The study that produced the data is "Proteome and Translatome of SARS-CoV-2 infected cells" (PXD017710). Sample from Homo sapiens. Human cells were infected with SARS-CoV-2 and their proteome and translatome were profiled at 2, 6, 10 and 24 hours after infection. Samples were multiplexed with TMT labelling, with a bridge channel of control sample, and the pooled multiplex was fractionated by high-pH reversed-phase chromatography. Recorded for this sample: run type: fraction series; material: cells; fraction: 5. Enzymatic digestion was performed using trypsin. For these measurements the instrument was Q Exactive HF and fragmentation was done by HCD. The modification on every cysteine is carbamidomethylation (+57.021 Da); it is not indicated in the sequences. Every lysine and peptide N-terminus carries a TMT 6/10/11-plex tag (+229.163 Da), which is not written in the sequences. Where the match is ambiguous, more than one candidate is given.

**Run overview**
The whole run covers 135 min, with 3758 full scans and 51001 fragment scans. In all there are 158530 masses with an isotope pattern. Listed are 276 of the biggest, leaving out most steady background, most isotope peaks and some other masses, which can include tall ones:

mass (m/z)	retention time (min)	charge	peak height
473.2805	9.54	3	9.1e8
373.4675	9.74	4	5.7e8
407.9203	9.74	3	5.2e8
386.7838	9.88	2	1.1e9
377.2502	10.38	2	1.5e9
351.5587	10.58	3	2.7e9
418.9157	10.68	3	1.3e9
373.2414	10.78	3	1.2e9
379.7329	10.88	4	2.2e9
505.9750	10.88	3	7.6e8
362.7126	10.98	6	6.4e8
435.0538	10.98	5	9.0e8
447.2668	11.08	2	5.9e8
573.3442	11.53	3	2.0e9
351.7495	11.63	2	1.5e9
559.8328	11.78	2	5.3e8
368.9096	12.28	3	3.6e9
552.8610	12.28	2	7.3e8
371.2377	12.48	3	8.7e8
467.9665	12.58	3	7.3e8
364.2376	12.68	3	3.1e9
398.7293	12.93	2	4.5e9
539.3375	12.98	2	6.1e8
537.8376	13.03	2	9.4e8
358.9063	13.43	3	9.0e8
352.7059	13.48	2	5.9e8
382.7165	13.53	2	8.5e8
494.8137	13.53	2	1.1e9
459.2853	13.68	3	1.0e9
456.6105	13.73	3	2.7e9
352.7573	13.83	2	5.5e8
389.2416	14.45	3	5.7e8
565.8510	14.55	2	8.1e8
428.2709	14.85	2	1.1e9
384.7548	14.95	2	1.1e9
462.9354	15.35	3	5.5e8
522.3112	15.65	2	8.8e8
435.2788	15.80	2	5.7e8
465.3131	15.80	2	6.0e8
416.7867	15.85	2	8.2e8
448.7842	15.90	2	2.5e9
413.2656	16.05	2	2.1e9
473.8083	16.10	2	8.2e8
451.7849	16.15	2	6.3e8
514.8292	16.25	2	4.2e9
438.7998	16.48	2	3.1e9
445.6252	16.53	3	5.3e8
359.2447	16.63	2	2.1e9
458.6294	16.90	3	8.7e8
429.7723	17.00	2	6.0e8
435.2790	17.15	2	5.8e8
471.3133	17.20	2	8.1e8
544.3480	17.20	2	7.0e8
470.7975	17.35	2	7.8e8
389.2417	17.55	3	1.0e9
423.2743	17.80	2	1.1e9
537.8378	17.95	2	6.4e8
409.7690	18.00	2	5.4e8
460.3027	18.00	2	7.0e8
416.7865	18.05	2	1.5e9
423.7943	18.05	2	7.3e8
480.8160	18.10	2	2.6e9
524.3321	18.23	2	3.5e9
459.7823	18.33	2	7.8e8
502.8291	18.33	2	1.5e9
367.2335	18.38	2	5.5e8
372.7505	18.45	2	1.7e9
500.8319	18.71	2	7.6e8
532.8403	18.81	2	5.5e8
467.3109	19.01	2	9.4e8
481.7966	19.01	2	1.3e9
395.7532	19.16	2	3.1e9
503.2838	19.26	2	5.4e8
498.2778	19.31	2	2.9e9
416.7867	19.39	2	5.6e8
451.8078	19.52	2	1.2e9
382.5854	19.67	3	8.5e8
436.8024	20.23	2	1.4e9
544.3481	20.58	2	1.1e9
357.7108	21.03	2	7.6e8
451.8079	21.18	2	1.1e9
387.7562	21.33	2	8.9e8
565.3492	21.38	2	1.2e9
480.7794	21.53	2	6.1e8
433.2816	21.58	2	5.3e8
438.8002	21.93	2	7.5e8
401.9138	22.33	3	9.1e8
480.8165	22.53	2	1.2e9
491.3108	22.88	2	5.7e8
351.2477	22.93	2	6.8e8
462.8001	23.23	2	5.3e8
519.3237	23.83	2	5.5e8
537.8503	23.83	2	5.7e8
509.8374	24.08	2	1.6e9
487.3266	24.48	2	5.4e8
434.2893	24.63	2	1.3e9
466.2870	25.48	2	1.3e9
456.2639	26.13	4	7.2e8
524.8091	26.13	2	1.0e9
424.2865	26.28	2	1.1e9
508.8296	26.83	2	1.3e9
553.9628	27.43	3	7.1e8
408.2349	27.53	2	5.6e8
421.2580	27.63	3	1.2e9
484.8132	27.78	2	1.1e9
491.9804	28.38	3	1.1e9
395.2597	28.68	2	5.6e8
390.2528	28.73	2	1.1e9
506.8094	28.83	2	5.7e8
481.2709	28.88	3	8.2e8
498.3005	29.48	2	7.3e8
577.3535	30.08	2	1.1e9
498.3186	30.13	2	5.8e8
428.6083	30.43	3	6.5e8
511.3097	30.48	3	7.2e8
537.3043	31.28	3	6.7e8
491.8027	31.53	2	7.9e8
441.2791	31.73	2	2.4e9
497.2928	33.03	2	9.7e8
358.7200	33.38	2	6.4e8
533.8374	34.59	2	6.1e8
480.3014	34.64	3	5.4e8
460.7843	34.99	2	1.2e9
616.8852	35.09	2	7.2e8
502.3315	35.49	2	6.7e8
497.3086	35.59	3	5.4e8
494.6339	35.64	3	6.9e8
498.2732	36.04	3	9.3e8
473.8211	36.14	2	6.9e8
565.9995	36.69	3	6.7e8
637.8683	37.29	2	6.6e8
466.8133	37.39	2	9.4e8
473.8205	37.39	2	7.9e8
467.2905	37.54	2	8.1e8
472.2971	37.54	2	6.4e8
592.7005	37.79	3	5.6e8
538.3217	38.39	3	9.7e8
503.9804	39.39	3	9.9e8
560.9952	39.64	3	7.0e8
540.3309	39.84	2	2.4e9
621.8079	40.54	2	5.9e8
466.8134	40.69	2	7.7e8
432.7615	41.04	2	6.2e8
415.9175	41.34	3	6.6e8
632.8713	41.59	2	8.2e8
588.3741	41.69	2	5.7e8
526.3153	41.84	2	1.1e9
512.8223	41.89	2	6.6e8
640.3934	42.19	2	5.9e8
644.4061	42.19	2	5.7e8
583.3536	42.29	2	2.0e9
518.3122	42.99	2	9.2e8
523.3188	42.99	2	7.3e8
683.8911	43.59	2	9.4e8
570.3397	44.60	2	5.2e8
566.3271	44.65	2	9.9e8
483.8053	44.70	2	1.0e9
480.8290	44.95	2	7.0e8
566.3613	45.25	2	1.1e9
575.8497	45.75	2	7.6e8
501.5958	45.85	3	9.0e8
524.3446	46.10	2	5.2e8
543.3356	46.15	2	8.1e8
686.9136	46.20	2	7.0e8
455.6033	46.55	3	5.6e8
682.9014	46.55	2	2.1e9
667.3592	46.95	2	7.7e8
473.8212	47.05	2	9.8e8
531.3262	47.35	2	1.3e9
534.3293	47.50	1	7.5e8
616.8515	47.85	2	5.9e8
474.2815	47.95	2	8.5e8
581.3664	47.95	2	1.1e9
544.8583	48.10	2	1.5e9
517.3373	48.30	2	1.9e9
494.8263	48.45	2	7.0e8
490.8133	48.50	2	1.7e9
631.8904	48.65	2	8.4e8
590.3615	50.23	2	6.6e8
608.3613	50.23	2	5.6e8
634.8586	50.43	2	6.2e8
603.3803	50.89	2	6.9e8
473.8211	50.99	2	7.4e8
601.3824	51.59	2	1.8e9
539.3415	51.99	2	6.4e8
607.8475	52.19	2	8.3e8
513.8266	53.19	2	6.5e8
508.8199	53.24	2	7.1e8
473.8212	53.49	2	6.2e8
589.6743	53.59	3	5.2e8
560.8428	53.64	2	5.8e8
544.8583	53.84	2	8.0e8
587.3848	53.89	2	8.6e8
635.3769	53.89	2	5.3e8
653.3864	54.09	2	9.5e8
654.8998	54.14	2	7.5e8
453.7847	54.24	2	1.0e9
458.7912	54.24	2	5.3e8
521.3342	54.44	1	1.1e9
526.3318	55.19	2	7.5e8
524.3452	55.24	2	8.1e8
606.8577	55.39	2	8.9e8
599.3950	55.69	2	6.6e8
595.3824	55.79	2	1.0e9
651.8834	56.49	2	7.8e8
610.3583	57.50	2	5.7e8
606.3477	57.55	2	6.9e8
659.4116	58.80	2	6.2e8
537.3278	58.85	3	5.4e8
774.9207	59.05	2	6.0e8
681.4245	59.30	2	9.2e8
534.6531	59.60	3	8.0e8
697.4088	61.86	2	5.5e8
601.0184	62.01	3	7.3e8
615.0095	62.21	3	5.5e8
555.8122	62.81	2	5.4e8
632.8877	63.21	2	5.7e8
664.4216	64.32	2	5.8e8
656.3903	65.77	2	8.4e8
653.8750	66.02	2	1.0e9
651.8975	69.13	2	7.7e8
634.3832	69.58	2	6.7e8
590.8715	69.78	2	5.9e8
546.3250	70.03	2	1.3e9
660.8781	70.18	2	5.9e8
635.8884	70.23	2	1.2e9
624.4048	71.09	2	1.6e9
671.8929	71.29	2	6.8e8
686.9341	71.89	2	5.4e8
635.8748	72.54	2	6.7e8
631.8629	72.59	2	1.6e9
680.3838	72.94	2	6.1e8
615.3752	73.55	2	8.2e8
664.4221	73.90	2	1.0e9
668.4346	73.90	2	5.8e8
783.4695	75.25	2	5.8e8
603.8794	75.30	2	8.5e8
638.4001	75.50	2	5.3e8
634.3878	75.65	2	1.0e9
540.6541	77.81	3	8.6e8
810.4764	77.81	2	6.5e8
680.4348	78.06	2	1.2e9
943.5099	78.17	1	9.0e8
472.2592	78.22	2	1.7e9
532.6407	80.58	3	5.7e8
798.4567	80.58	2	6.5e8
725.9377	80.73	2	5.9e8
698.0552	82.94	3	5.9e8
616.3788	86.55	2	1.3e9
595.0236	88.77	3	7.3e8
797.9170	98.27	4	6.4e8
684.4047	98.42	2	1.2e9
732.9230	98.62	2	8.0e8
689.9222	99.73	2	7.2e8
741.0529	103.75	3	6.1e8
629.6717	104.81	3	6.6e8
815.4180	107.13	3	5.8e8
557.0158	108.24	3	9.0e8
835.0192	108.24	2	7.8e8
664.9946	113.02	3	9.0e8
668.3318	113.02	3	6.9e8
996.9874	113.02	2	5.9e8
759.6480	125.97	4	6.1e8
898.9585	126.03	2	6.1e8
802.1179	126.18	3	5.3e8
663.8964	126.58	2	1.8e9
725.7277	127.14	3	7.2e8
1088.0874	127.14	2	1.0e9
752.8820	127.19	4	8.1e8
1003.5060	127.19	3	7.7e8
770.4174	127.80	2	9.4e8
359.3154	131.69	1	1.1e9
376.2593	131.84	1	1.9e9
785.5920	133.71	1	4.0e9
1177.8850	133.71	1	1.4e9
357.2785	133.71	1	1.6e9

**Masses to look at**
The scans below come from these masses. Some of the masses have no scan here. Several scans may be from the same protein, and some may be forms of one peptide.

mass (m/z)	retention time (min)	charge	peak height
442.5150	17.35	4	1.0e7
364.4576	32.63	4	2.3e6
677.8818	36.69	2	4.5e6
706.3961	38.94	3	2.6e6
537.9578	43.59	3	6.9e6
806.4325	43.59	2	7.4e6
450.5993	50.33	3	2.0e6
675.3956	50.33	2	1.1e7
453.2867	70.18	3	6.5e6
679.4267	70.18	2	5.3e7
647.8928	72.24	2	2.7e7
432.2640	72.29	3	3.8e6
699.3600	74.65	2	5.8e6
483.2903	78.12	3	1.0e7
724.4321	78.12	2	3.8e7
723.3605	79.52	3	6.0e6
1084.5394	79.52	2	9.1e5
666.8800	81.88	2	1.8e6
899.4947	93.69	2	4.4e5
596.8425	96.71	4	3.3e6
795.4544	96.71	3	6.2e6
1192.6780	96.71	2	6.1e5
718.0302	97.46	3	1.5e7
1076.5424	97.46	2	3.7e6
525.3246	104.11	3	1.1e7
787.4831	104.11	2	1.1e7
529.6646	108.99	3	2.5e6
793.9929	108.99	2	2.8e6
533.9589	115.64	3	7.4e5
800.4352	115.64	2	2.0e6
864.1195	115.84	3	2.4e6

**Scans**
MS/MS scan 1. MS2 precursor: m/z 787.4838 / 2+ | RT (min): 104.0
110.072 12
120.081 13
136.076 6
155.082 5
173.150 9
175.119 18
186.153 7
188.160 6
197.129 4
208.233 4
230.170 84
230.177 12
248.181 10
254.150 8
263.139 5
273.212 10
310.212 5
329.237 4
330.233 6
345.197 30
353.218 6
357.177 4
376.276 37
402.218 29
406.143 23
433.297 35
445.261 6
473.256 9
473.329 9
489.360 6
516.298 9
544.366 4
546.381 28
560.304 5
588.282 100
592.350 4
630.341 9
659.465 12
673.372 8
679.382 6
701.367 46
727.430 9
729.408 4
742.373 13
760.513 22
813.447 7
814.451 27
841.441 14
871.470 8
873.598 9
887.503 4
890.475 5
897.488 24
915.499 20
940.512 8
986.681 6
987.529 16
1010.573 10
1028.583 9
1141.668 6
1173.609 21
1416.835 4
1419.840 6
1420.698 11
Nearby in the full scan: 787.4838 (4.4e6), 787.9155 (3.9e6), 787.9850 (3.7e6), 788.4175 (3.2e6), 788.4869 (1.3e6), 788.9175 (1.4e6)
Proposed peptides: {"DQDLITIIGK": 0.99}
Protein: Vigilin (HDLBP, Q00341)
Ions assigned: {"230.170": "whole tag", "345.197": "b1+", "357.177": "internal-QDL", "376.276": "y1+", "433.297": "y2+", "445.261": "a2+", "473.256": "b2+", "546.381": "y3+", "588.282": "b3+", "659.465": "y4+", "673.372": "a4+", "701.367": "b4+", "760.513": "y5+", "814.451": "b5+", "873.598": "y6+", "887.503": "a6+", "897.488": "b6-H2O+", "915.499": "b6+", "986.681": "y7+", "1010.573": "b7-H2O+", "1028.583": "b7+", "1141.668": "b8+"}
Apparently also in the isolation window: GDWPGVVLSMER/2 at m/z 787.92, with y1+ 175.119, b2+ 402.218, b5+ 742.373, b6+ 841.441, y8+ 890.475, b7+ 940.512, y9+ 987.529, y10+ 1173.609

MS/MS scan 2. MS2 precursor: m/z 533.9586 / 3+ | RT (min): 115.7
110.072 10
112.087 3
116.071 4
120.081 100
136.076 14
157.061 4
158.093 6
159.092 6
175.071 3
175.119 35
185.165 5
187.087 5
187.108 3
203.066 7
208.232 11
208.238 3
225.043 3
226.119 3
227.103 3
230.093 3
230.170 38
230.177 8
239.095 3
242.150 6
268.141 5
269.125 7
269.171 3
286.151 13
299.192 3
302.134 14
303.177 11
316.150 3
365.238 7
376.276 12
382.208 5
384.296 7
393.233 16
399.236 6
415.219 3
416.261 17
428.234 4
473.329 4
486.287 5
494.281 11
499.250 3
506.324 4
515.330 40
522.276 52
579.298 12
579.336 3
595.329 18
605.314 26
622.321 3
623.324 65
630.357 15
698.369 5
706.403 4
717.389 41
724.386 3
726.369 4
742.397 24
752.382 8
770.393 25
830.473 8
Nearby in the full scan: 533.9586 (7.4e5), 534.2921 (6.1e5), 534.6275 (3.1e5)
Proposed peptides: {"YETFISDVLQR": 0.99}
Protein: Protein UXT (UXT, Q9UBK9)
Ions assigned: {"112.087": "R-NH3 immonium", "120.081": "F immonium", "136.076": "Y immonium", "158.093": "y1-NH3+", "175.071": "internal-SD-CO", "175.119": "y1+", "203.066": "internal-SD", "230.170": "whole tag", "242.150": "internal-LQ", "286.151": "y2-NH3+", "302.134": "internal-SDV", "303.177": "y2+", "316.150": "internal-ISD", "365.238": "a1+", "393.233": "b1+", "399.236": "y3-NH3+", "415.219": "internal-ISDV", "416.261": "y3+", "494.281": "a2+", "515.330": "y4+", "522.276": "b2+", "595.329": "a3+", "605.314": "b3-H2O+", "623.324": "b3+", "630.357": "y5+", "717.389": "y6+", "742.397": "a4+", "752.382": "b4-H2O+", "770.393": "b4+", "830.473": "y7+"}

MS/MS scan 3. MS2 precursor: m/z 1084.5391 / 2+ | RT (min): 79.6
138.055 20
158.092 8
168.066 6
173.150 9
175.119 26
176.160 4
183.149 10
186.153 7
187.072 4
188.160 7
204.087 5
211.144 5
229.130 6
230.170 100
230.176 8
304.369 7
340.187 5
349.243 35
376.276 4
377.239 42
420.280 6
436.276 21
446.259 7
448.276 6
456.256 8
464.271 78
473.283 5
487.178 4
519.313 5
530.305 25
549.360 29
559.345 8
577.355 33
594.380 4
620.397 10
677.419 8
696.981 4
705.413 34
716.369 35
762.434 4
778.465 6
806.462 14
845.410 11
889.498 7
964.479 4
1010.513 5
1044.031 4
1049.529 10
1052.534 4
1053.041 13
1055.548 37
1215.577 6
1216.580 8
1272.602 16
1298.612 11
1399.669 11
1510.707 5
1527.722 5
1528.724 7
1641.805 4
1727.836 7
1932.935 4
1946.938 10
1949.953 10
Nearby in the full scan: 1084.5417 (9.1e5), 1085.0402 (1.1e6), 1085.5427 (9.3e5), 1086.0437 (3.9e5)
Proposed peptides: {"FSIQTM[Oxidation]CPIEGEGNIAR": 0.99}
Protein: Aminoacyl tRNA synthase complex-interacting multifunctional protein 2 (AIMP2, Q13155)
Ions assigned: {"158.092": "y1-NH3+", "175.119": "y1+", "183.149": "internal-PI-CO", "187.072": "internal-EG", "211.144": "internal-PI", "229.130": "y2-NH3+", "230.170": "whole tag", "340.187": "internal-PIE", "349.243": "a1+", "377.239": "b1+", "436.276": "a2+", "446.259": "b2-H2O+", "456.256": "y4-NH3+", "464.271": "b2+", "473.283": "y4+", "530.305": "y5+", "549.360": "a3+", "559.345": "b3-H2O+", "577.355": "b3+", "677.419": "a4+", "705.413": "b4+", "716.369": "y7+", "778.465": "a5+", "806.462": "b5+", "845.410": "y8+", "889.498": "b6-CH4SO+", "1049.529": "b7-CH4SO+", "1052.534": "parent-CH4SO++", "1055.548": "y10+", "1215.577": "y11+", "1216.580": "y11+ isotope", "1298.612": "y12-CH4SO+", "1399.669": "y13-CH4SO+", "1527.722": "y14-CH4SO+", "1528.724": "y14-CH4SO+ isotope", "1727.836": "y16-CH4SO+"}

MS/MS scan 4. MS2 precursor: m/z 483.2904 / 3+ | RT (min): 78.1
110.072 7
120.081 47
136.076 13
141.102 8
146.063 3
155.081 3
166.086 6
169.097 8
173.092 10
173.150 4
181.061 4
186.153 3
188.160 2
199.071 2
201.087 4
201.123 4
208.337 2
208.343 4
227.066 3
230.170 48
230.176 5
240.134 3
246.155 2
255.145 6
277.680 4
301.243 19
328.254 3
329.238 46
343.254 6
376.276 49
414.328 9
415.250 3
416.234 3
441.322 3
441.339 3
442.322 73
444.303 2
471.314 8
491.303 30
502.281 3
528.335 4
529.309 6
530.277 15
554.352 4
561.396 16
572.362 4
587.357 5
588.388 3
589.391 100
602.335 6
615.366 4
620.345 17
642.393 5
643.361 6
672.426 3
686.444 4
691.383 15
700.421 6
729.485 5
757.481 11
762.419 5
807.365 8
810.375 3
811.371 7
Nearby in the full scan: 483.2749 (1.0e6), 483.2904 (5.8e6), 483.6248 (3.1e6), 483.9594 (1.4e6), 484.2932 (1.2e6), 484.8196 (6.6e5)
Proposed peptides: {"VIFPAAEDK": 0.99}
Protein: Vigilin (HDLBP, Q00341)
Ions assigned: {"120.081": "F immonium", "141.102": "internal-PA-CO", "169.097": "internal-PA", "173.092": "internal-AE-CO", "201.087": "internal-AE", "230.170": "whole tag", "240.134": "internal-PAA", "246.155": "y2++", "301.243": "a1+", "329.238": "b1+", "376.276": "y1+", "414.328": "a2+", "442.322": "b2+", "491.303": "y2+", "561.396": "a3+", "589.391": "b3+", "602.335": "y3-H2O+", "620.345": "y3+", "686.444": "b4+", "691.383": "y4+", "729.485": "a5+", "757.481": "b5+", "762.419": "y5+"}

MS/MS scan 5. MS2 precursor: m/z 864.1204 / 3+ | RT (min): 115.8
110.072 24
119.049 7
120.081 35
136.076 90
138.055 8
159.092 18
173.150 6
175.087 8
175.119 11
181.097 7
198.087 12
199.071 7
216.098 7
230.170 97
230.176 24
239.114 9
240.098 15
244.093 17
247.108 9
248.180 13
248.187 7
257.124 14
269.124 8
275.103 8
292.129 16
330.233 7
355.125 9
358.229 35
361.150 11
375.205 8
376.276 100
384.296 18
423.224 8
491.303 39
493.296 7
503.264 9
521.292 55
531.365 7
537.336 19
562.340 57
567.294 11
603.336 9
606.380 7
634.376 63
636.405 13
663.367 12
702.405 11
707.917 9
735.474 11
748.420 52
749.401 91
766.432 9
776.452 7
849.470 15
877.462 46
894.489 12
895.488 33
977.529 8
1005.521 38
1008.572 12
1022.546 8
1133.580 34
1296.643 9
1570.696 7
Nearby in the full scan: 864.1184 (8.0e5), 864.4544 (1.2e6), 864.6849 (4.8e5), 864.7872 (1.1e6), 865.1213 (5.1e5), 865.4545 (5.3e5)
Proposed peptides: {"QYLDQQQYQSALFWADK": 0.99}
Protein: Cell division cycle protein 16 homolog (CDC16, Q13042)
Ions assigned: {"120.081": "F immonium", "136.076": "Y immonium", "159.092": "W immonium", "198.087": "internal-QS-H2O", "216.098": "internal-QS", "230.170": "whole tag", "244.093": "internal-DQ", "257.124": "internal-QQ", "292.129": "internal-QY", "330.233": "a1+", "358.229": "b1+", "376.276": "y1+", "491.303": "y2+", "493.296": "a2+", "521.292": "b2+", "562.340": "y3+", "606.380": "a3+", "634.376": "b3+", "748.420": "y4+", "749.401": "b4+", "849.470": "a5+", "877.462": "b5+", "895.488": "y5+", "977.529": "a6+", "1005.521": "b6+", "1008.572": "y6+", "1133.580": "b7+", "1296.643": "b8+"}

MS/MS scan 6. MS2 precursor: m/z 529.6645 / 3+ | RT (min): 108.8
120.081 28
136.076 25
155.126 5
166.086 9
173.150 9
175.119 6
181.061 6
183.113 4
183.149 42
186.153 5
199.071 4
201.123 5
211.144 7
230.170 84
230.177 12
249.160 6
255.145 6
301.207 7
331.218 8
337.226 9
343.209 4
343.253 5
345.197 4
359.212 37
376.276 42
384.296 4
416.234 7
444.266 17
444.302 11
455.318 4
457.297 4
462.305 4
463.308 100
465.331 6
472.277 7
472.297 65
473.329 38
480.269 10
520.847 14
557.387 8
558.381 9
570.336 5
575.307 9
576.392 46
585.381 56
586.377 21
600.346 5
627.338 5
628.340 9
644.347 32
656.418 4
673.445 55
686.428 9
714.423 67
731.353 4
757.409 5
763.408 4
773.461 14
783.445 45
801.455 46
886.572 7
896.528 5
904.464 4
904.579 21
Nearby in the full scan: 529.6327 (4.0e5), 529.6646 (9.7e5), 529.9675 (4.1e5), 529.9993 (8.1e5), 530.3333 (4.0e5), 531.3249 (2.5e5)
Proposed peptides: {"ELLESLPLSK": 0.99}
Protein: Cell division cycle protein 16 homolog (CDC16, Q13042)
Ions assigned: {"183.113": "internal-SL-H2O", "183.149": "internal-LP-CO", "201.123": "internal-SL", "211.144": "internal-LP", "230.170": "whole tag", "331.218": "a1+", "337.226": "y4++", "359.212": "b1+", "376.276": "y1+", "444.302": "a2+", "463.308": "y2+", "472.297": "b2+", "557.387": "a3+", "558.381": "y3-H2O+", "576.392": "y3+", "585.381": "b3+", "656.418": "y4-NH3+", "673.445": "y4+", "686.428": "a4+", "714.423": "b4+", "773.461": "a5+", "783.445": "b5-H2O+", "801.455": "b5+", "896.528": "b6-H2O+"}

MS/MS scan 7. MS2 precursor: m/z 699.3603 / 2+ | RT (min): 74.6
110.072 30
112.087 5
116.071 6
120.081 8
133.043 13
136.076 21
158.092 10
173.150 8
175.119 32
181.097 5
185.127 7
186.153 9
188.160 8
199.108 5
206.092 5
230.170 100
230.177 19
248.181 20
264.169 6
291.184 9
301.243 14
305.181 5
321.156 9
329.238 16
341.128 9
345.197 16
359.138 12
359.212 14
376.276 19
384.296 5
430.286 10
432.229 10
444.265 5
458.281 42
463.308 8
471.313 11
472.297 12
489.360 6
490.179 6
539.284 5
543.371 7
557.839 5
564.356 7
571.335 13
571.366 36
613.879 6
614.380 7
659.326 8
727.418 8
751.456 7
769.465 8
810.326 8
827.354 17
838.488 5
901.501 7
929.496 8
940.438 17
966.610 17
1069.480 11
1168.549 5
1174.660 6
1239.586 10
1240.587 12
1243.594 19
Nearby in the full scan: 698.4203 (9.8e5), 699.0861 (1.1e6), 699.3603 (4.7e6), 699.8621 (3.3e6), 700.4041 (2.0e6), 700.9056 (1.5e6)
Proposed peptides: {"VELPTCMYR": 0.99}
Protein: Aminoacyl tRNA synthase complex-interacting multifunctional protein 2 (AIMP2, Q13155)
Ions assigned: {"112.087": "R-NH3 immonium", "133.043": "C(cam) immonium", "136.076": "Y immonium", "158.092": "y1-NH3+", "175.119": "y1+", "230.170": "whole tag", "301.243": "a1+", "321.156": "y2-NH3+", "329.238": "b1+", "341.128": "internal-PTC-H2O", "359.138": "internal-PTC", "430.286": "a2+", "458.281": "b2+", "490.179": "internal-PTCM", "543.371": "a3+", "571.366": "b3+", "751.456": "b5-H2O+", "769.465": "b5+", "810.326": "y6-NH3+", "827.354": "y6+", "901.501": "a6+", "929.496": "b6+", "940.438": "y7+", "1069.480": "y8+"}

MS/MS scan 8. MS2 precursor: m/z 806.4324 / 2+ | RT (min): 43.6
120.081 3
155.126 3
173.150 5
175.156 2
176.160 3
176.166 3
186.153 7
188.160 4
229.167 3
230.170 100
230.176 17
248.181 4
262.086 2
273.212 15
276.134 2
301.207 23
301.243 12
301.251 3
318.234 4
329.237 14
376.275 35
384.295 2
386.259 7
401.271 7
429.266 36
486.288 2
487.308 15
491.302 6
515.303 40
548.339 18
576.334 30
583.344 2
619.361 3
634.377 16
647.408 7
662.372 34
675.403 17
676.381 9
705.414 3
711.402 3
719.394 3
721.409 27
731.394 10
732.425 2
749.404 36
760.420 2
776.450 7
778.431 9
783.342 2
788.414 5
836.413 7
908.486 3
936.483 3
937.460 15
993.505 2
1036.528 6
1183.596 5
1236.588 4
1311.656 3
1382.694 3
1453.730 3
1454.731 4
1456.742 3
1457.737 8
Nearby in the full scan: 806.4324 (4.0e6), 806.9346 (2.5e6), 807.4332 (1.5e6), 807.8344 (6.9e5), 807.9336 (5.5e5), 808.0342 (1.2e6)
Proposed peptides: {"AQFVTCGQDK": 0.99}
Protein: Echinoderm microtubule-associated protein-like 2 (EML2, O95834)
Ions assigned: {"120.081": "F immonium", "230.170": "whole tag", "273.212": "a1+", "301.207": "b1+", "376.275": "y1+", "401.271": "a2+", "429.266": "b2+", "491.302": "y2+", "548.339": "a3+", "576.334": "b3+", "619.361": "y3+", "647.408": "a4+", "675.403": "b4+", "676.381": "y4+", "776.450": "b5+", "836.413": "y5+", "908.486": "a6+", "936.483": "b6+", "937.460": "y6+", "993.505": "b7+", "1036.528": "y7+", "1183.596": "y8+", "1236.588": "b9+", "1311.656": "y9+"}

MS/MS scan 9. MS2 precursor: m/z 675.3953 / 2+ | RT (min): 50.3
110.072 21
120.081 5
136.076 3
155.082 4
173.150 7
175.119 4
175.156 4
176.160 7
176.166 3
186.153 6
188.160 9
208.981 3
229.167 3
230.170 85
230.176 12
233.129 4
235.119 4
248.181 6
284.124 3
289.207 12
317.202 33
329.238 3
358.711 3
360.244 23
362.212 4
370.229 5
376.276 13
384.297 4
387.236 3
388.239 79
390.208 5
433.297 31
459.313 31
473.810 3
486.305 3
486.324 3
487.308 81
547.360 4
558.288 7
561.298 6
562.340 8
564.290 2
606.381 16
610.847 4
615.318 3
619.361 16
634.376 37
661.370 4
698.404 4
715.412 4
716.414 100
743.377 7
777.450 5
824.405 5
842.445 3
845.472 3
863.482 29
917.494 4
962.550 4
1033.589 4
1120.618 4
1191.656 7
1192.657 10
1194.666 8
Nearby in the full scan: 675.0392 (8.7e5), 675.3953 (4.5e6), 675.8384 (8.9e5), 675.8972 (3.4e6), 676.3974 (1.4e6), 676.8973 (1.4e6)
Proposed peptides: {"SAVFPGEGK": 0.99}
Protein: Pleckstrin homology domain-containing family A member 6 (PLEKHA6, Q9Y2H5)
Ions assigned: {"120.081": "F immonium", "155.082": "internal-PG", "230.170": "whole tag", "284.124": "internal-PGE", "289.207": "a1+", "317.202": "b1+", "358.711": "y5++", "360.244": "a2+", "370.229": "b2-H2O+", "376.276": "y1+", "388.239": "b2+", "433.297": "y2+", "459.313": "a3+", "487.308": "b3+", "562.340": "y3+", "606.381": "a4+", "619.361": "y4+", "634.376": "b4+", "698.404": "y5-H2O+", "716.414": "y5+", "845.472": "y6-H2O+", "863.482": "y6+", "917.494": "b7+", "962.550": "y7+", "1033.589": "y8+"}

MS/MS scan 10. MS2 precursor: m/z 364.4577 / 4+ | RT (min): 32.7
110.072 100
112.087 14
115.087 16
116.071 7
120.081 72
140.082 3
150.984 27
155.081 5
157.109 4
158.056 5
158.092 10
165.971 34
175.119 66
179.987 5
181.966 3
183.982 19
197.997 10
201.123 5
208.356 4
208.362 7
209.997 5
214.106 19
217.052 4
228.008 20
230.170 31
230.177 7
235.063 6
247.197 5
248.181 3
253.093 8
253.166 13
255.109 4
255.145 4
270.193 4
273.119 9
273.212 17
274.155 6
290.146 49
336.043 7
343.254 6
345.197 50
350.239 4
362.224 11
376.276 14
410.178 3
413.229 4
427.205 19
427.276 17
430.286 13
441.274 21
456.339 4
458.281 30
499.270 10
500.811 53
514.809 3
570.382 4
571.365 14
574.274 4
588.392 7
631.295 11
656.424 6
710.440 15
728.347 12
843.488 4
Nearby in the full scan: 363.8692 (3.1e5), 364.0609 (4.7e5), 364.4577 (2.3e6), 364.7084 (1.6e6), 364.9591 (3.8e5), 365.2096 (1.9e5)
Proposed peptides: {"DILRPGFHDR": 0.99}
Protein: Son of sevenless homolog 1 (SOS1, Q07889)
Ions assigned: {"110.072": "H immonium", "112.087": "R-NH3 immonium", "120.081": "F immonium", "155.081": "internal-PG", "157.109": "y1-H2O+", "158.092": "y1-NH3+", "175.119": "y1+", "214.106": "y3++", "230.170": "whole tag", "253.093": "internal-HD", "270.193": "internal-LR", "273.119": "y2-NH3+", "290.146": "y2+", "345.197": "b1+", "410.178": "y3-NH3+", "427.205": "y3+", "430.286": "a2+", "441.274": "b6++", "458.281": "b2+", "499.270": "y8++", "514.809": "b7++", "571.365": "b3+", "574.274": "y4+", "631.295": "y5+", "710.440": "b4-NH3+", "728.347": "y6+"}

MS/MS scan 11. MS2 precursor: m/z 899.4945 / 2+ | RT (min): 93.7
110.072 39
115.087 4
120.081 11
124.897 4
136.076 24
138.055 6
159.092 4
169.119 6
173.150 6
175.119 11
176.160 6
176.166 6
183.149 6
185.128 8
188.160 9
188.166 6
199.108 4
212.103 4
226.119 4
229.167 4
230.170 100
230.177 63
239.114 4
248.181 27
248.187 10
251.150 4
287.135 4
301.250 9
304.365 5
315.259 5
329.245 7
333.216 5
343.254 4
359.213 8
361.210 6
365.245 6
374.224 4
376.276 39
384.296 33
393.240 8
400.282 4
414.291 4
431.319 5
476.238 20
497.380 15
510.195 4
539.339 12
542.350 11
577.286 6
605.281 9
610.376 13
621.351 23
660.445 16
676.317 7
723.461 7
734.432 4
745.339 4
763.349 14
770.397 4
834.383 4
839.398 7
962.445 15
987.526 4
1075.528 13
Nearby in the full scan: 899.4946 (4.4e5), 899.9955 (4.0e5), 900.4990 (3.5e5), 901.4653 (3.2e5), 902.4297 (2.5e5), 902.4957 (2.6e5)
Proposed peptides: {"MDEASAQLLAYK": 0.99}
Protein: MANSC domain-containing protein 1 (MANSC1, Q9H8J5)
Ions assigned: {"136.076": "Y immonium", "230.170": "whole tag", "287.135": "internal-SAQ", "333.216": "a1+", "361.210": "b1+", "376.276": "y1+", "476.238": "b2+", "539.339": "y2+", "577.286": "a3+", "605.281": "b3+", "610.376": "y3+", "676.317": "b4+", "723.461": "y4+", "745.339": "b5-H2O+", "763.349": "b5+", "834.383": "b6+", "962.445": "b7+", "1075.528": "b8+"}

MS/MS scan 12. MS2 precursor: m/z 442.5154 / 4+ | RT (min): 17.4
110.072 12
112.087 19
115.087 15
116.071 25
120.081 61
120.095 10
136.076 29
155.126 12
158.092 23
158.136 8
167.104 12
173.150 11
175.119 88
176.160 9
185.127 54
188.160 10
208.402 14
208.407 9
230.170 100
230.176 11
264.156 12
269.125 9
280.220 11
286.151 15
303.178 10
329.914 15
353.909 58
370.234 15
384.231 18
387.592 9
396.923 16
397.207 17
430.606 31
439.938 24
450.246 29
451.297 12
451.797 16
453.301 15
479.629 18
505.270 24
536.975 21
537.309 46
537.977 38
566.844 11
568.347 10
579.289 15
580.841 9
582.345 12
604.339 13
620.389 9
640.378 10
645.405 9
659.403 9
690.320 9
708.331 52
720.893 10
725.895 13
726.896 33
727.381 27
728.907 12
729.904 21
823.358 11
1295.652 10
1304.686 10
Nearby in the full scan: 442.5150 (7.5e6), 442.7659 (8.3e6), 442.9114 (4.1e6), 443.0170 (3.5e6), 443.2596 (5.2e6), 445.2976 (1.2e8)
Proposed peptides: {"KKDEEFQR": 0.99}
Protein: Putative divalent cation/proton antiporter TMEM165 (TMEM165, Q9HC07)
Ions assigned: {"112.087": "R-NH3 immonium", "120.081": "F immonium", "158.092": "y1-NH3+", "175.119": "y1+", "230.170": "whole tag", "286.151": "y2-NH3+", "303.178": "y2+", "353.909": "b3+++", "396.923": "b4+++", "439.938": "b5+++", "450.246": "y3+", "579.289": "y4+", "659.403": "b5++", "690.320": "y5-H2O+", "708.331": "y5+", "823.358": "y6+"}

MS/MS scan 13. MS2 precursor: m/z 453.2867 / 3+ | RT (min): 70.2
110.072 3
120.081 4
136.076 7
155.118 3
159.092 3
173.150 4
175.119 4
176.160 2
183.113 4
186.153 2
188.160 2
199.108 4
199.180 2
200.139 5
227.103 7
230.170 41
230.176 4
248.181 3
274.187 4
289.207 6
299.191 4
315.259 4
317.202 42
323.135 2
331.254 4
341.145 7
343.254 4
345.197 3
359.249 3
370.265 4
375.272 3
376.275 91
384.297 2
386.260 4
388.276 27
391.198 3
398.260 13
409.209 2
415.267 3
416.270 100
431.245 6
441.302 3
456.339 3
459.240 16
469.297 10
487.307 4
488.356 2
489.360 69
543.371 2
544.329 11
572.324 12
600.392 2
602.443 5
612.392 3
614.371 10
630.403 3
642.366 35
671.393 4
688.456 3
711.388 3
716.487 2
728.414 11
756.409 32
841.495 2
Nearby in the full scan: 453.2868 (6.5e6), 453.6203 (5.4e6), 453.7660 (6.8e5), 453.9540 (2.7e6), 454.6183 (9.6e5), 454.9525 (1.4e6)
Proposed peptides: {"SVPENLLK": 0.99}
Protein: Aminoacyl tRNA synthase complex-interacting multifunctional protein 2 (AIMP2, Q13155)
Ions assigned: {"199.108": "internal-PE-CO", "227.103": "internal-PE", "230.170": "whole tag", "289.207": "a1+", "317.202": "b1+", "323.135": "internal-PEN-H2O", "341.145": "internal-PEN", "359.249": "y1-NH3+", "376.275": "y1+", "388.276": "a2+", "398.260": "b2-H2O+", "416.270": "b2+", "489.360": "y2+", "602.443": "y3+", "614.371": "a4+", "642.366": "b4+", "716.487": "y4+", "728.414": "a5+", "756.409": "b5+"}

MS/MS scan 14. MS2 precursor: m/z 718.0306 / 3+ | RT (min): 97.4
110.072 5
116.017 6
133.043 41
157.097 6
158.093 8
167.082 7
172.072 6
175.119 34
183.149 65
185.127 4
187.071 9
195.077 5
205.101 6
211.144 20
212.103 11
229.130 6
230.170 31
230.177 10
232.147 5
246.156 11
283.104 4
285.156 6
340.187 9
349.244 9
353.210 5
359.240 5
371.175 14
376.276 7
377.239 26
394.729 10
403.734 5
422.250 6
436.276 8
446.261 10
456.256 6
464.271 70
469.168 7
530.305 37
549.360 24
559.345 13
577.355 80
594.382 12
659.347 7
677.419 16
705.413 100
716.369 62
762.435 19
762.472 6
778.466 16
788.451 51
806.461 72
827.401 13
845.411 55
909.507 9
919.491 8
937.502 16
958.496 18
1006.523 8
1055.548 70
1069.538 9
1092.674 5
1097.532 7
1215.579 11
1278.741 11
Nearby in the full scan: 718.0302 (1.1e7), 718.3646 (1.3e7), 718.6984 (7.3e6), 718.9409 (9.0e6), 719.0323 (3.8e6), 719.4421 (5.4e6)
Compared with scan 3, this peptide measures about 15.99 Da lighter. The peaks in common include scan 3's b4+, b5+, y1+, y5+, y7+, y8+, y10+ and y11+.
Proposed peptides: {"FSIQTMCPIEGEGNIAR": 0.99}
Protein: Aminoacyl tRNA synthase complex-interacting multifunctional protein 2 (AIMP2, Q13155)
Ions assigned: {"133.043": "C(cam) immonium", "158.093": "y1-NH3+", "172.072": "internal-GN", "175.119": "y1+", "183.149": "internal-PI-CO", "185.127": "internal-IA", "187.071": "internal-EG", "211.144": "internal-PI", "229.130": "y2-NH3+", "230.170": "whole tag", "246.156": "y2+", "285.156": "internal-GNI", "340.187": "internal-PIE", "349.244": "a1+", "359.240": "y3+", "371.175": "internal-CPI", "377.239": "b1+", "436.276": "a2+", "446.261": "b2-H2O+", "456.256": "y4-NH3+", "464.271": "b2+", "530.305": "y5+", "549.360": "a3+", "559.345": "b3-H2O+", "577.355": "b3+", "659.347": "y6+", "677.419": "a4+", "705.413": "b4+", "716.369": "y7+", "778.466": "a5+", "788.451": "b5-H2O+", "806.461": "b5+", "827.401": "y8-H2O+", "845.411": "y8+", "909.507": "a6+", "919.491": "b6-H2O+", "937.502": "b6+", "958.496": "y9+", "1055.548": "y10+", "1069.538": "a7+", "1097.532": "b7+", "1215.579": "y11+"}

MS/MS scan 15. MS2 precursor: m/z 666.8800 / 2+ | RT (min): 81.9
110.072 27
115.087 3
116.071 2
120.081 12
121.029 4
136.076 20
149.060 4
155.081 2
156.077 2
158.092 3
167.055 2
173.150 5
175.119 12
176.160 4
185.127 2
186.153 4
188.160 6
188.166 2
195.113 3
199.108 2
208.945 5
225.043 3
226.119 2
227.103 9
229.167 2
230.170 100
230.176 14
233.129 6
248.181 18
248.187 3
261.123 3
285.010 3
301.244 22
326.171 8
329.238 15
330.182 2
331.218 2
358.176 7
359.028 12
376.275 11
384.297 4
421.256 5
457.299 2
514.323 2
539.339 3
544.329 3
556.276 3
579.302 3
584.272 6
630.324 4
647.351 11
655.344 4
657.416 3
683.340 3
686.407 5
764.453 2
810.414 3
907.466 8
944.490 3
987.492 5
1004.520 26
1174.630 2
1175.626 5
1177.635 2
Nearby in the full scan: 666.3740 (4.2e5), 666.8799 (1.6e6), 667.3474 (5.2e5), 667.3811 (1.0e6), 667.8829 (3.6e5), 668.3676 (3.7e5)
Proposed peptides: {"VPPYPEVFR": 0.99}
Protein: Pleckstrin homology domain-containing family A member 6 (PLEKHA6, Q9Y2H5)
Ions assigned: {"120.081": "F immonium", "136.076": "Y immonium", "158.092": "y1-NH3+", "175.119": "y1+", "230.170": "whole tag", "301.244": "a1+", "326.171": "internal-PEV", "329.238": "b1+", "358.176": "internal-PPY", "421.256": "y3+", "584.272": "internal-PPYPE", "630.324": "y5-NH3+", "647.351": "y5+", "683.340": "internal-PPYPEV", "686.407": "b4+", "810.414": "y6+", "907.466": "y7+", "987.492": "y8-NH3+", "1004.520": "y8+"}

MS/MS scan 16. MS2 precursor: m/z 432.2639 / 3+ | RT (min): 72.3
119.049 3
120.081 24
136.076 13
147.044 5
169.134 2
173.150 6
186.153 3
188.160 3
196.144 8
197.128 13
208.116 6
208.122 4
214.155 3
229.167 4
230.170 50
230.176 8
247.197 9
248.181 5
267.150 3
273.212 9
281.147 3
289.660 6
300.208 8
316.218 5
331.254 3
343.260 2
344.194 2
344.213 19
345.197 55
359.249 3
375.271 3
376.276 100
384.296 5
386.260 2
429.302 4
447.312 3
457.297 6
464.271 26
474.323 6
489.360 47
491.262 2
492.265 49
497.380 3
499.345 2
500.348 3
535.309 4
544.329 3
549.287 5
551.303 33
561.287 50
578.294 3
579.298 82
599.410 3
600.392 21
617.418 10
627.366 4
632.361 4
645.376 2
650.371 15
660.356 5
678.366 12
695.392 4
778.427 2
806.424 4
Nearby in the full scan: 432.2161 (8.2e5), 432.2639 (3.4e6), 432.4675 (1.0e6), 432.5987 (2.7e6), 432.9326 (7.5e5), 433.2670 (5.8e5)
Proposed peptides: {"DFSVQIK": 0.99}
Protein: Vigilin (HDLBP, Q00341)
Ions assigned: {"120.081": "F immonium", "230.170": "whole tag", "345.197": "b1+", "359.249": "y1-NH3+", "376.276": "y1+", "464.271": "a2+", "489.360": "y2+", "492.265": "b2+", "551.303": "a3+", "561.287": "b3-H2O+", "579.298": "b3+", "599.410": "y3-H2O+", "600.392": "y3-NH3+", "617.418": "y3+", "650.371": "a4+", "660.356": "b4-H2O+", "678.366": "b4+", "778.427": "a5+", "806.424": "b5+"}

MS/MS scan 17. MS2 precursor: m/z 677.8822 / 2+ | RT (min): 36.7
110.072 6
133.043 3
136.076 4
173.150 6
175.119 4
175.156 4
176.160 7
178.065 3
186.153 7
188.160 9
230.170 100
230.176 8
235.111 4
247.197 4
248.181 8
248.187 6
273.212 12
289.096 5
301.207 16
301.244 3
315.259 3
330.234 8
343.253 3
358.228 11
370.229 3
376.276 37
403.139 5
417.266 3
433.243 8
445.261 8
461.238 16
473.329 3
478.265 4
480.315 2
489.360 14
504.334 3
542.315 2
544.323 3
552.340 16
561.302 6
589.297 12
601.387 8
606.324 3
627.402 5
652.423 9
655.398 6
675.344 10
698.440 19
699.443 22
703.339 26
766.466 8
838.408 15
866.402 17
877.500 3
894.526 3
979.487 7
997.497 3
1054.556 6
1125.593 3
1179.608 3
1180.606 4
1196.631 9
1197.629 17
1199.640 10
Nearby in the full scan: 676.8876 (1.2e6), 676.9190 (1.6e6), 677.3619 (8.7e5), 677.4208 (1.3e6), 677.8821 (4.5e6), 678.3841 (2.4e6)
Proposed peptides: {"ACQNYLK": 0.99}
Protein: Phosphatidylcholine transfer protein (PCTP, Q9UKL6)
Ions assigned: {"133.043": "C(cam) immonium", "136.076": "Y immonium", "230.170": "whole tag", "273.212": "a1+", "301.207": "b1+", "376.276": "y1+", "403.139": "internal-CQN", "433.243": "a2+", "461.238": "b2+", "489.360": "y2+", "561.302": "a3+", "589.297": "b3+", "652.423": "y3+", "675.344": "a4+", "703.339": "b4+", "766.466": "y4+", "838.408": "a5+", "866.402": "b5+", "877.500": "y5-NH3+", "894.526": "y5+", "979.487": "b6+", "1054.556": "y6+"}

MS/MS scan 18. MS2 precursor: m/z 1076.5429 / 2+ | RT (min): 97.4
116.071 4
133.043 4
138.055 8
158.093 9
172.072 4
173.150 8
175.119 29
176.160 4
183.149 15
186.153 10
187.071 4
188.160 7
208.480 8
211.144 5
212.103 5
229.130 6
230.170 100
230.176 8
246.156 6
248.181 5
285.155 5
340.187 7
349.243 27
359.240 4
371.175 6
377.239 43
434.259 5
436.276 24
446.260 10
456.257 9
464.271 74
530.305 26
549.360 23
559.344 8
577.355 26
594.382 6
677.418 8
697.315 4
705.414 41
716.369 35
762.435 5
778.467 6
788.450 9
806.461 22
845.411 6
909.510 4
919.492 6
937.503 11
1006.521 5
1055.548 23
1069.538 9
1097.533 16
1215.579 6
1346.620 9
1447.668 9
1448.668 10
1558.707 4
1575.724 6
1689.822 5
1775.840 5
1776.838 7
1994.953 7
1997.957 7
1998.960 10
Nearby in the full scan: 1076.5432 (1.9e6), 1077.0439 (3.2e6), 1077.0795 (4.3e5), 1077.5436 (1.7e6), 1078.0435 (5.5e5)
Same neutral mass as scan 14, at another charge and at about the same time. Shared peaks include scan 14's y1+, y2+, y3+, y5+, y7+, y8+, y10+ and y11+.
Proposed peptides: {"FSIQTMCPIEGEGNIAR": 0.99}
Protein: Aminoacyl tRNA synthase complex-interacting multifunctional protein 2 (AIMP2, Q13155)
Ions assigned: {"133.043": "C(cam) immonium", "158.093": "y1-NH3+", "172.072": "internal-GN", "175.119": "y1+", "183.149": "internal-PI-CO", "187.071": "internal-EG", "211.144": "internal-PI", "229.130": "y2-NH3+", "230.170": "whole tag", "246.156": "y2+", "285.155": "internal-GNI", "340.187": "internal-PIE", "349.243": "a1+", "359.240": "y3+", "371.175": "internal-CPI", "377.239": "b1+", "436.276": "a2+", "446.260": "b2-H2O+", "456.257": "y4-NH3+", "464.271": "b2+", "530.305": "y5+", "549.360": "a3+", "559.344": "b3-H2O+", "577.355": "b3+", "677.418": "a4+", "705.414": "b4+", "716.369": "y7+", "778.467": "a5+", "788.450": "b5-H2O+", "806.461": "b5+", "845.411": "y8+", "909.510": "a6+", "919.492": "b6-H2O+", "937.503": "b6+", "1055.548": "y10+", "1069.538": "a7+", "1097.533": "b7+", "1215.579": "y11+", "1346.620": "y12+", "1447.668": "y13+", "1448.668": "y13+ isotope", "1558.707": "y14-NH3+", "1575.724": "y14+", "1775.840": "y16+", "1776.838": "y16+ isotope"}

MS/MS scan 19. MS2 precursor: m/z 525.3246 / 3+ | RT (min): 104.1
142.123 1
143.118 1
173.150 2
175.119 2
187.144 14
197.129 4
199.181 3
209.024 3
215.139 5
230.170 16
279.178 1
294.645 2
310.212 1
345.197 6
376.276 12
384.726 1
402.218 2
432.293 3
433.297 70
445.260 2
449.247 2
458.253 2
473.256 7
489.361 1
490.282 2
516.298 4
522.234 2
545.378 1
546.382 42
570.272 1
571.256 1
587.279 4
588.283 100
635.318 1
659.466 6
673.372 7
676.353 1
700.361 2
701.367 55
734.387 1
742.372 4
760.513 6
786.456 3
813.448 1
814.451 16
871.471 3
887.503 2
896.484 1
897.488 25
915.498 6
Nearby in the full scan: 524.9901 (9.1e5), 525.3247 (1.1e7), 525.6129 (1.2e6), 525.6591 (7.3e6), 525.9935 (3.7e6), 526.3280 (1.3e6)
Same neutral mass as scan 1, in a different charge state and at about the same time. Recurring here: that scan's b4+, b5+, b6+, y1+, y2+, y3+, y4+ and y5+.
Proposed peptides: {"DQDLITIIGK": 0.99}
Protein: Vigilin (HDLBP, Q00341)
Ions assigned: {"187.144": "internal-IT-CO", "197.129": "internal-IT-H2O", "215.139": "internal-IT", "230.170": "whole tag", "345.197": "b1+", "376.276": "y1+", "433.297": "y2+", "445.260": "a2+", "473.256": "b2+", "546.382": "y3+", "570.272": "b3-H2O+", "571.256": "b3-NH3+", "588.283": "b3+", "659.466": "y4+", "673.372": "a4+", "701.367": "b4+", "760.513": "y5+", "786.456": "a5+", "814.451": "b5+", "887.503": "a6+", "897.488": "b6-H2O+", "915.498": "b6+"}

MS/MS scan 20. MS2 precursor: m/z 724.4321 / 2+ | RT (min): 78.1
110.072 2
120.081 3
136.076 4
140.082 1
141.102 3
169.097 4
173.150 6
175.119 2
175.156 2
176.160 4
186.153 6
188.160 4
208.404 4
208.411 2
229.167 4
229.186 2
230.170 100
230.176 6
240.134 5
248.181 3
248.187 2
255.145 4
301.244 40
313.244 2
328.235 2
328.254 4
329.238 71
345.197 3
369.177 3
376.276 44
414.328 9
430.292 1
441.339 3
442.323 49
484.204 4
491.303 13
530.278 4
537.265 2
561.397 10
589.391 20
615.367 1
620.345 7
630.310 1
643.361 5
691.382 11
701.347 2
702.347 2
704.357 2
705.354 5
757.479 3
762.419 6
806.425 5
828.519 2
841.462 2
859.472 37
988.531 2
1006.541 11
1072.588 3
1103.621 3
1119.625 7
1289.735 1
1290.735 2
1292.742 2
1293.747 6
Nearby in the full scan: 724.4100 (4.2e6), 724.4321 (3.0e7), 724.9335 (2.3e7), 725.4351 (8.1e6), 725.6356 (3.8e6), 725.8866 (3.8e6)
Same neutral mass as scan 4, in a different charge state and at about the same time. Recurring here: that scan's b2+, b3+, b5+, y1+, y2+, y3+, y4+ and y5+.
Proposed peptides: {"VIFPAAEDK": 0.99}
Protein: Vigilin (HDLBP, Q00341)
Ions assigned: {"120.081": "F immonium", "141.102": "internal-PA-CO", "169.097": "internal-PA", "230.170": "whole tag", "240.134": "internal-PAA", "301.244": "a1+", "329.238": "b1+", "369.177": "internal-PAAE", "376.276": "y1+", "414.328": "a2+", "442.323": "b2+", "484.204": "internal-PAAED", "491.303": "y2+", "561.397": "a3+", "589.391": "b3+", "620.345": "y3+", "691.382": "y4+", "757.479": "b5+", "762.419": "y5+", "828.519": "b6+", "841.462": "y6-H2O+", "859.472": "y6+", "988.531": "y7-H2O+", "1006.541": "y7+", "1072.588": "b8+", "1119.625": "y8+"}

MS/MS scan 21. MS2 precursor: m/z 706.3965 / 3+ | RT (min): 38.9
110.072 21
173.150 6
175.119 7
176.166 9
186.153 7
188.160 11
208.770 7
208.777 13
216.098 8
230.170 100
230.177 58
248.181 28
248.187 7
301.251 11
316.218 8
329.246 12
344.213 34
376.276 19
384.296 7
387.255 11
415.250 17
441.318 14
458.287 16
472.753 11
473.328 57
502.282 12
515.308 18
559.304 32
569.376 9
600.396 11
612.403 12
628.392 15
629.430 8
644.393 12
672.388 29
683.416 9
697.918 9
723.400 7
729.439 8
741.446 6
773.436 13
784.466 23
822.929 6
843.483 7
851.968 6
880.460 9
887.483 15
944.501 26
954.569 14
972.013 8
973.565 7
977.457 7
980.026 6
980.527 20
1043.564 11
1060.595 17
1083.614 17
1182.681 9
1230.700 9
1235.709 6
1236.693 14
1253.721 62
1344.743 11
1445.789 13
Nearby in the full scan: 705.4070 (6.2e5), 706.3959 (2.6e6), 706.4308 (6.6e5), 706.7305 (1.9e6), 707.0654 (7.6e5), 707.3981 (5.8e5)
Proposed peptides: {"NASGLTNGLSSQERPK": 0.99}
Protein: Pleckstrin homology domain-containing family A member 6 (PLEKHA6, Q9Y2H5)
Ions assigned: {"216.098": "internal-ASG", "230.170": "whole tag", "316.218": "a1+", "344.213": "b1+", "376.276": "y1+", "387.255": "a2+", "415.250": "b2+", "473.328": "y2+", "502.282": "b3+", "559.304": "b4+", "612.403": "y3-NH3+", "629.430": "y3+", "644.393": "a5+", "672.388": "b5+", "723.400": "y11++", "741.446": "y4-NH3+", "773.436": "b6+", "822.929": "b14++", "851.968": "y14++", "887.483": "b7+", "944.501": "b8+", "973.565": "y6+", "1043.564": "y7-NH3+", "1060.595": "y7+", "1230.700": "y9+", "1344.743": "y10+", "1445.789": "y11+"}

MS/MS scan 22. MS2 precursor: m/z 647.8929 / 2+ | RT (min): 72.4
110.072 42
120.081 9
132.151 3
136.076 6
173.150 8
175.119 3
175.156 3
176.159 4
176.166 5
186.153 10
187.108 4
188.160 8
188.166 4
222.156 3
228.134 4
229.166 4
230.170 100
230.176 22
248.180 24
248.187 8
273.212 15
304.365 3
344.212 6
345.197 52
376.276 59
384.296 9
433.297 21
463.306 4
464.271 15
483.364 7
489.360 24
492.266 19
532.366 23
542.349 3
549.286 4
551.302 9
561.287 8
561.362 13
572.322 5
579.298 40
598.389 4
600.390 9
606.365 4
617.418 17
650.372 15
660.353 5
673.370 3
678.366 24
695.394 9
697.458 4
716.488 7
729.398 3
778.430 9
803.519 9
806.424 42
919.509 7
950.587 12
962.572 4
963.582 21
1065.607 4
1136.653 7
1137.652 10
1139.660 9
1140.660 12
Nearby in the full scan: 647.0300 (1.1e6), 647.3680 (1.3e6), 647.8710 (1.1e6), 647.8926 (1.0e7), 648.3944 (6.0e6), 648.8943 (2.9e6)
Same neutral mass as scan 16, at another charge and at about the same time. The peaks in common include scan 16's b1+, b2+, b3+, b4+, b5+, y1+, y2+ and y3+.
Proposed peptides: {"DFSVQIK": 0.99}
Protein: Vigilin (HDLBP, Q00341)
Ions assigned: {"120.081": "F immonium", "187.108": "internal-SV", "228.134": "internal-VQ", "230.170": "whole tag", "345.197": "b1+", "376.276": "y1+", "464.271": "a2+", "489.360": "y2+", "492.266": "b2+", "551.302": "a3+", "561.287": "b3-H2O+", "579.298": "b3+", "600.390": "y3-NH3+", "617.418": "y3+", "650.372": "a4+", "660.353": "b4-H2O+", "678.366": "b4+", "716.488": "y4+", "778.430": "a5+", "803.519": "y5+", "806.424": "b5+", "919.509": "b6+", "950.587": "y6+"}

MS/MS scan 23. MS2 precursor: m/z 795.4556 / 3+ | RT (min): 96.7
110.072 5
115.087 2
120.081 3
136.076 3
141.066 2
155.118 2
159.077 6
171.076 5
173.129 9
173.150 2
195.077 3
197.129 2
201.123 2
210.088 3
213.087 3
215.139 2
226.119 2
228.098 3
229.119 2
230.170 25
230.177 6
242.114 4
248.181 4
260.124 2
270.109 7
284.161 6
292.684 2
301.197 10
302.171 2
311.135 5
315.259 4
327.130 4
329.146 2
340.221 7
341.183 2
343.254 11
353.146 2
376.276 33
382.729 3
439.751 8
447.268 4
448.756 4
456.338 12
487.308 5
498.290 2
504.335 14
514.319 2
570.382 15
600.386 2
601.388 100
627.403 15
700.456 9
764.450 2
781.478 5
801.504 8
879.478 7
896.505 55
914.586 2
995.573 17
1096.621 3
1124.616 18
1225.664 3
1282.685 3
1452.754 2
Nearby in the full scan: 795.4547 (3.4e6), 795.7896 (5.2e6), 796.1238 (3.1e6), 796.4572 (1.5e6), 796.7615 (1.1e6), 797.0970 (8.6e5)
Proposed peptides: {"LLNGPGDVETGTSITVPQK": 0.99}
Protein: Putative divalent cation/proton antiporter TMEM165 (TMEM165, Q9HC07)
Ions assigned: {"141.066": "internal-TG-H2O", "159.077": "internal-TG", "173.129": "internal-SI-CO", "197.129": "internal-VP", "201.123": "internal-SI", "215.139": "internal-IT", "226.119": "internal-PQ", "229.119": "internal-VE", "230.170": "whole tag", "242.114": "internal-TGT-H2O", "260.124": "internal-TGT", "270.109": "internal-PGD", "284.161": "internal-TSI-H2O", "292.684": "y3-NH3++", "301.197": "y3++", "302.171": "internal-TSI", "315.259": "a1+", "327.130": "internal-GPGD", "343.254": "b1+", "376.276": "y1+", "456.338": "b2+", "487.308": "y2-NH3+", "504.335": "y2+", "570.382": "b3+", "601.388": "y3+", "627.403": "b4+", "700.456": "y4+", "764.450": "b6-NH3+", "781.478": "b6+", "801.504": "y5+", "879.478": "y15++", "896.505": "b7+", "914.586": "y6+", "995.573": "b8+", "1096.621": "a9+", "1124.616": "b9+", "1225.664": "b10+", "1282.685": "b11+", "1452.754": "b13-H2O+"}

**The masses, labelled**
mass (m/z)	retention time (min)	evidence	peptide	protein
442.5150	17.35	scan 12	KKDEEFQR	TMEM165
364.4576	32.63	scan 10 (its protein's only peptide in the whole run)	DILRPGFHDR	SOS1 (rests on one peptide)
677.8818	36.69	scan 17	ACQNYLK	PCTP
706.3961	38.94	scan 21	NASGLTNGLSSQERPK	PLEKHA6
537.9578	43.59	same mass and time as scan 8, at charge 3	AQFVTCGQDK	EML2
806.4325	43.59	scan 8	AQFVTCGQDK	EML2
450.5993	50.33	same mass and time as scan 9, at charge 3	SAVFPGEGK	PLEKHA6
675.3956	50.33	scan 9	SAVFPGEGK	PLEKHA6
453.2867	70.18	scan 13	SVPENLLK	AIMP2
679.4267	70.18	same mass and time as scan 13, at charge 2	SVPENLLK	AIMP2
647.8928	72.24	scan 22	DFSVQIK	HDLBP
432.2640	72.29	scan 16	DFSVQIK	HDLBP
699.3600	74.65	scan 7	VELPTCMYR	AIMP2
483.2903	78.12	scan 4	VIFPAAEDK	HDLBP
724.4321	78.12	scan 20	VIFPAAEDK	HDLBP
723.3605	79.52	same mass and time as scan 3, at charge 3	FSIQTM[Oxidation]CPIEGEGNIAR	AIMP2
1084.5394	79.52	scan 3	FSIQTM[Oxidation]CPIEGEGNIAR	AIMP2
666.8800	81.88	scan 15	VPPYPEVFR	PLEKHA6
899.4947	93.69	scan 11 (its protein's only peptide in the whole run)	MDEASAQLLAYK	MANSC1 (rests on one peptide)
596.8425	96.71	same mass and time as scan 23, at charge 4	LLNGPGDVETGTSITVPQK	TMEM165
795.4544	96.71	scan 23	LLNGPGDVETGTSITVPQK	TMEM165
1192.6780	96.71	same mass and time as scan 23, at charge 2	LLNGPGDVETGTSITVPQK	TMEM165
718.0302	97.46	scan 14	FSIQTMCPIEGEGNIAR	AIMP2
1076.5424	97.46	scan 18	FSIQTMCPIEGEGNIAR	AIMP2
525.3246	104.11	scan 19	DQDLITIIGK	HDLBP
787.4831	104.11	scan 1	DQDLITIIGK	HDLBP
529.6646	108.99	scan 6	ELLESLPLSK	CDC16
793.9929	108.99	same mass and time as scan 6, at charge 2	ELLESLPLSK	CDC16
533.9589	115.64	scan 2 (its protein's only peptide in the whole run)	YETFISDVLQR	UXT (rests on one peptide)
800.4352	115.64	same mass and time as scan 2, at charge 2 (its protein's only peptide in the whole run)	YETFISDVLQR	UXT (rests on one peptide)
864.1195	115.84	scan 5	QYLDQQQYQSALFWADK	CDC16

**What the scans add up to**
- Scans 1, 4, 16, 19, 20 and 22: 3 peptides of Vigilin (HDLBP, Q00341). These scans cover residues 761-779 and 902-908 of its 1268 residues.
- Scans 3, 7, 13, 14 and 18: 3 peptides of Aminoacyl tRNA synthase complex-interacting multifunctional protein 2 (AIMP2, Q13155). These scans cover residues 18-26, 160-167 and 199-215 of its 320 residues.
- Scans 5 and 6: 2 peptides of Cell division cycle protein 16 homolog (CDC16, Q13042). These scans cover residues 12-28 and 183-192 of its 620 residues.
- Scans 9, 15 and 21: 3 peptides of Pleckstrin homology domain-containing family A member 6 (PLEKHA6, Q9Y2H5). These scans cover residues 509-517 and 792-816 of its 1048 residues.
- Scans 12 and 23: 2 peptides of Putative divalent cation/proton antiporter TMEM165 (TMEM165, Q9HC07). These scans cover residues 199-206 and 209-227 of its 324 residues.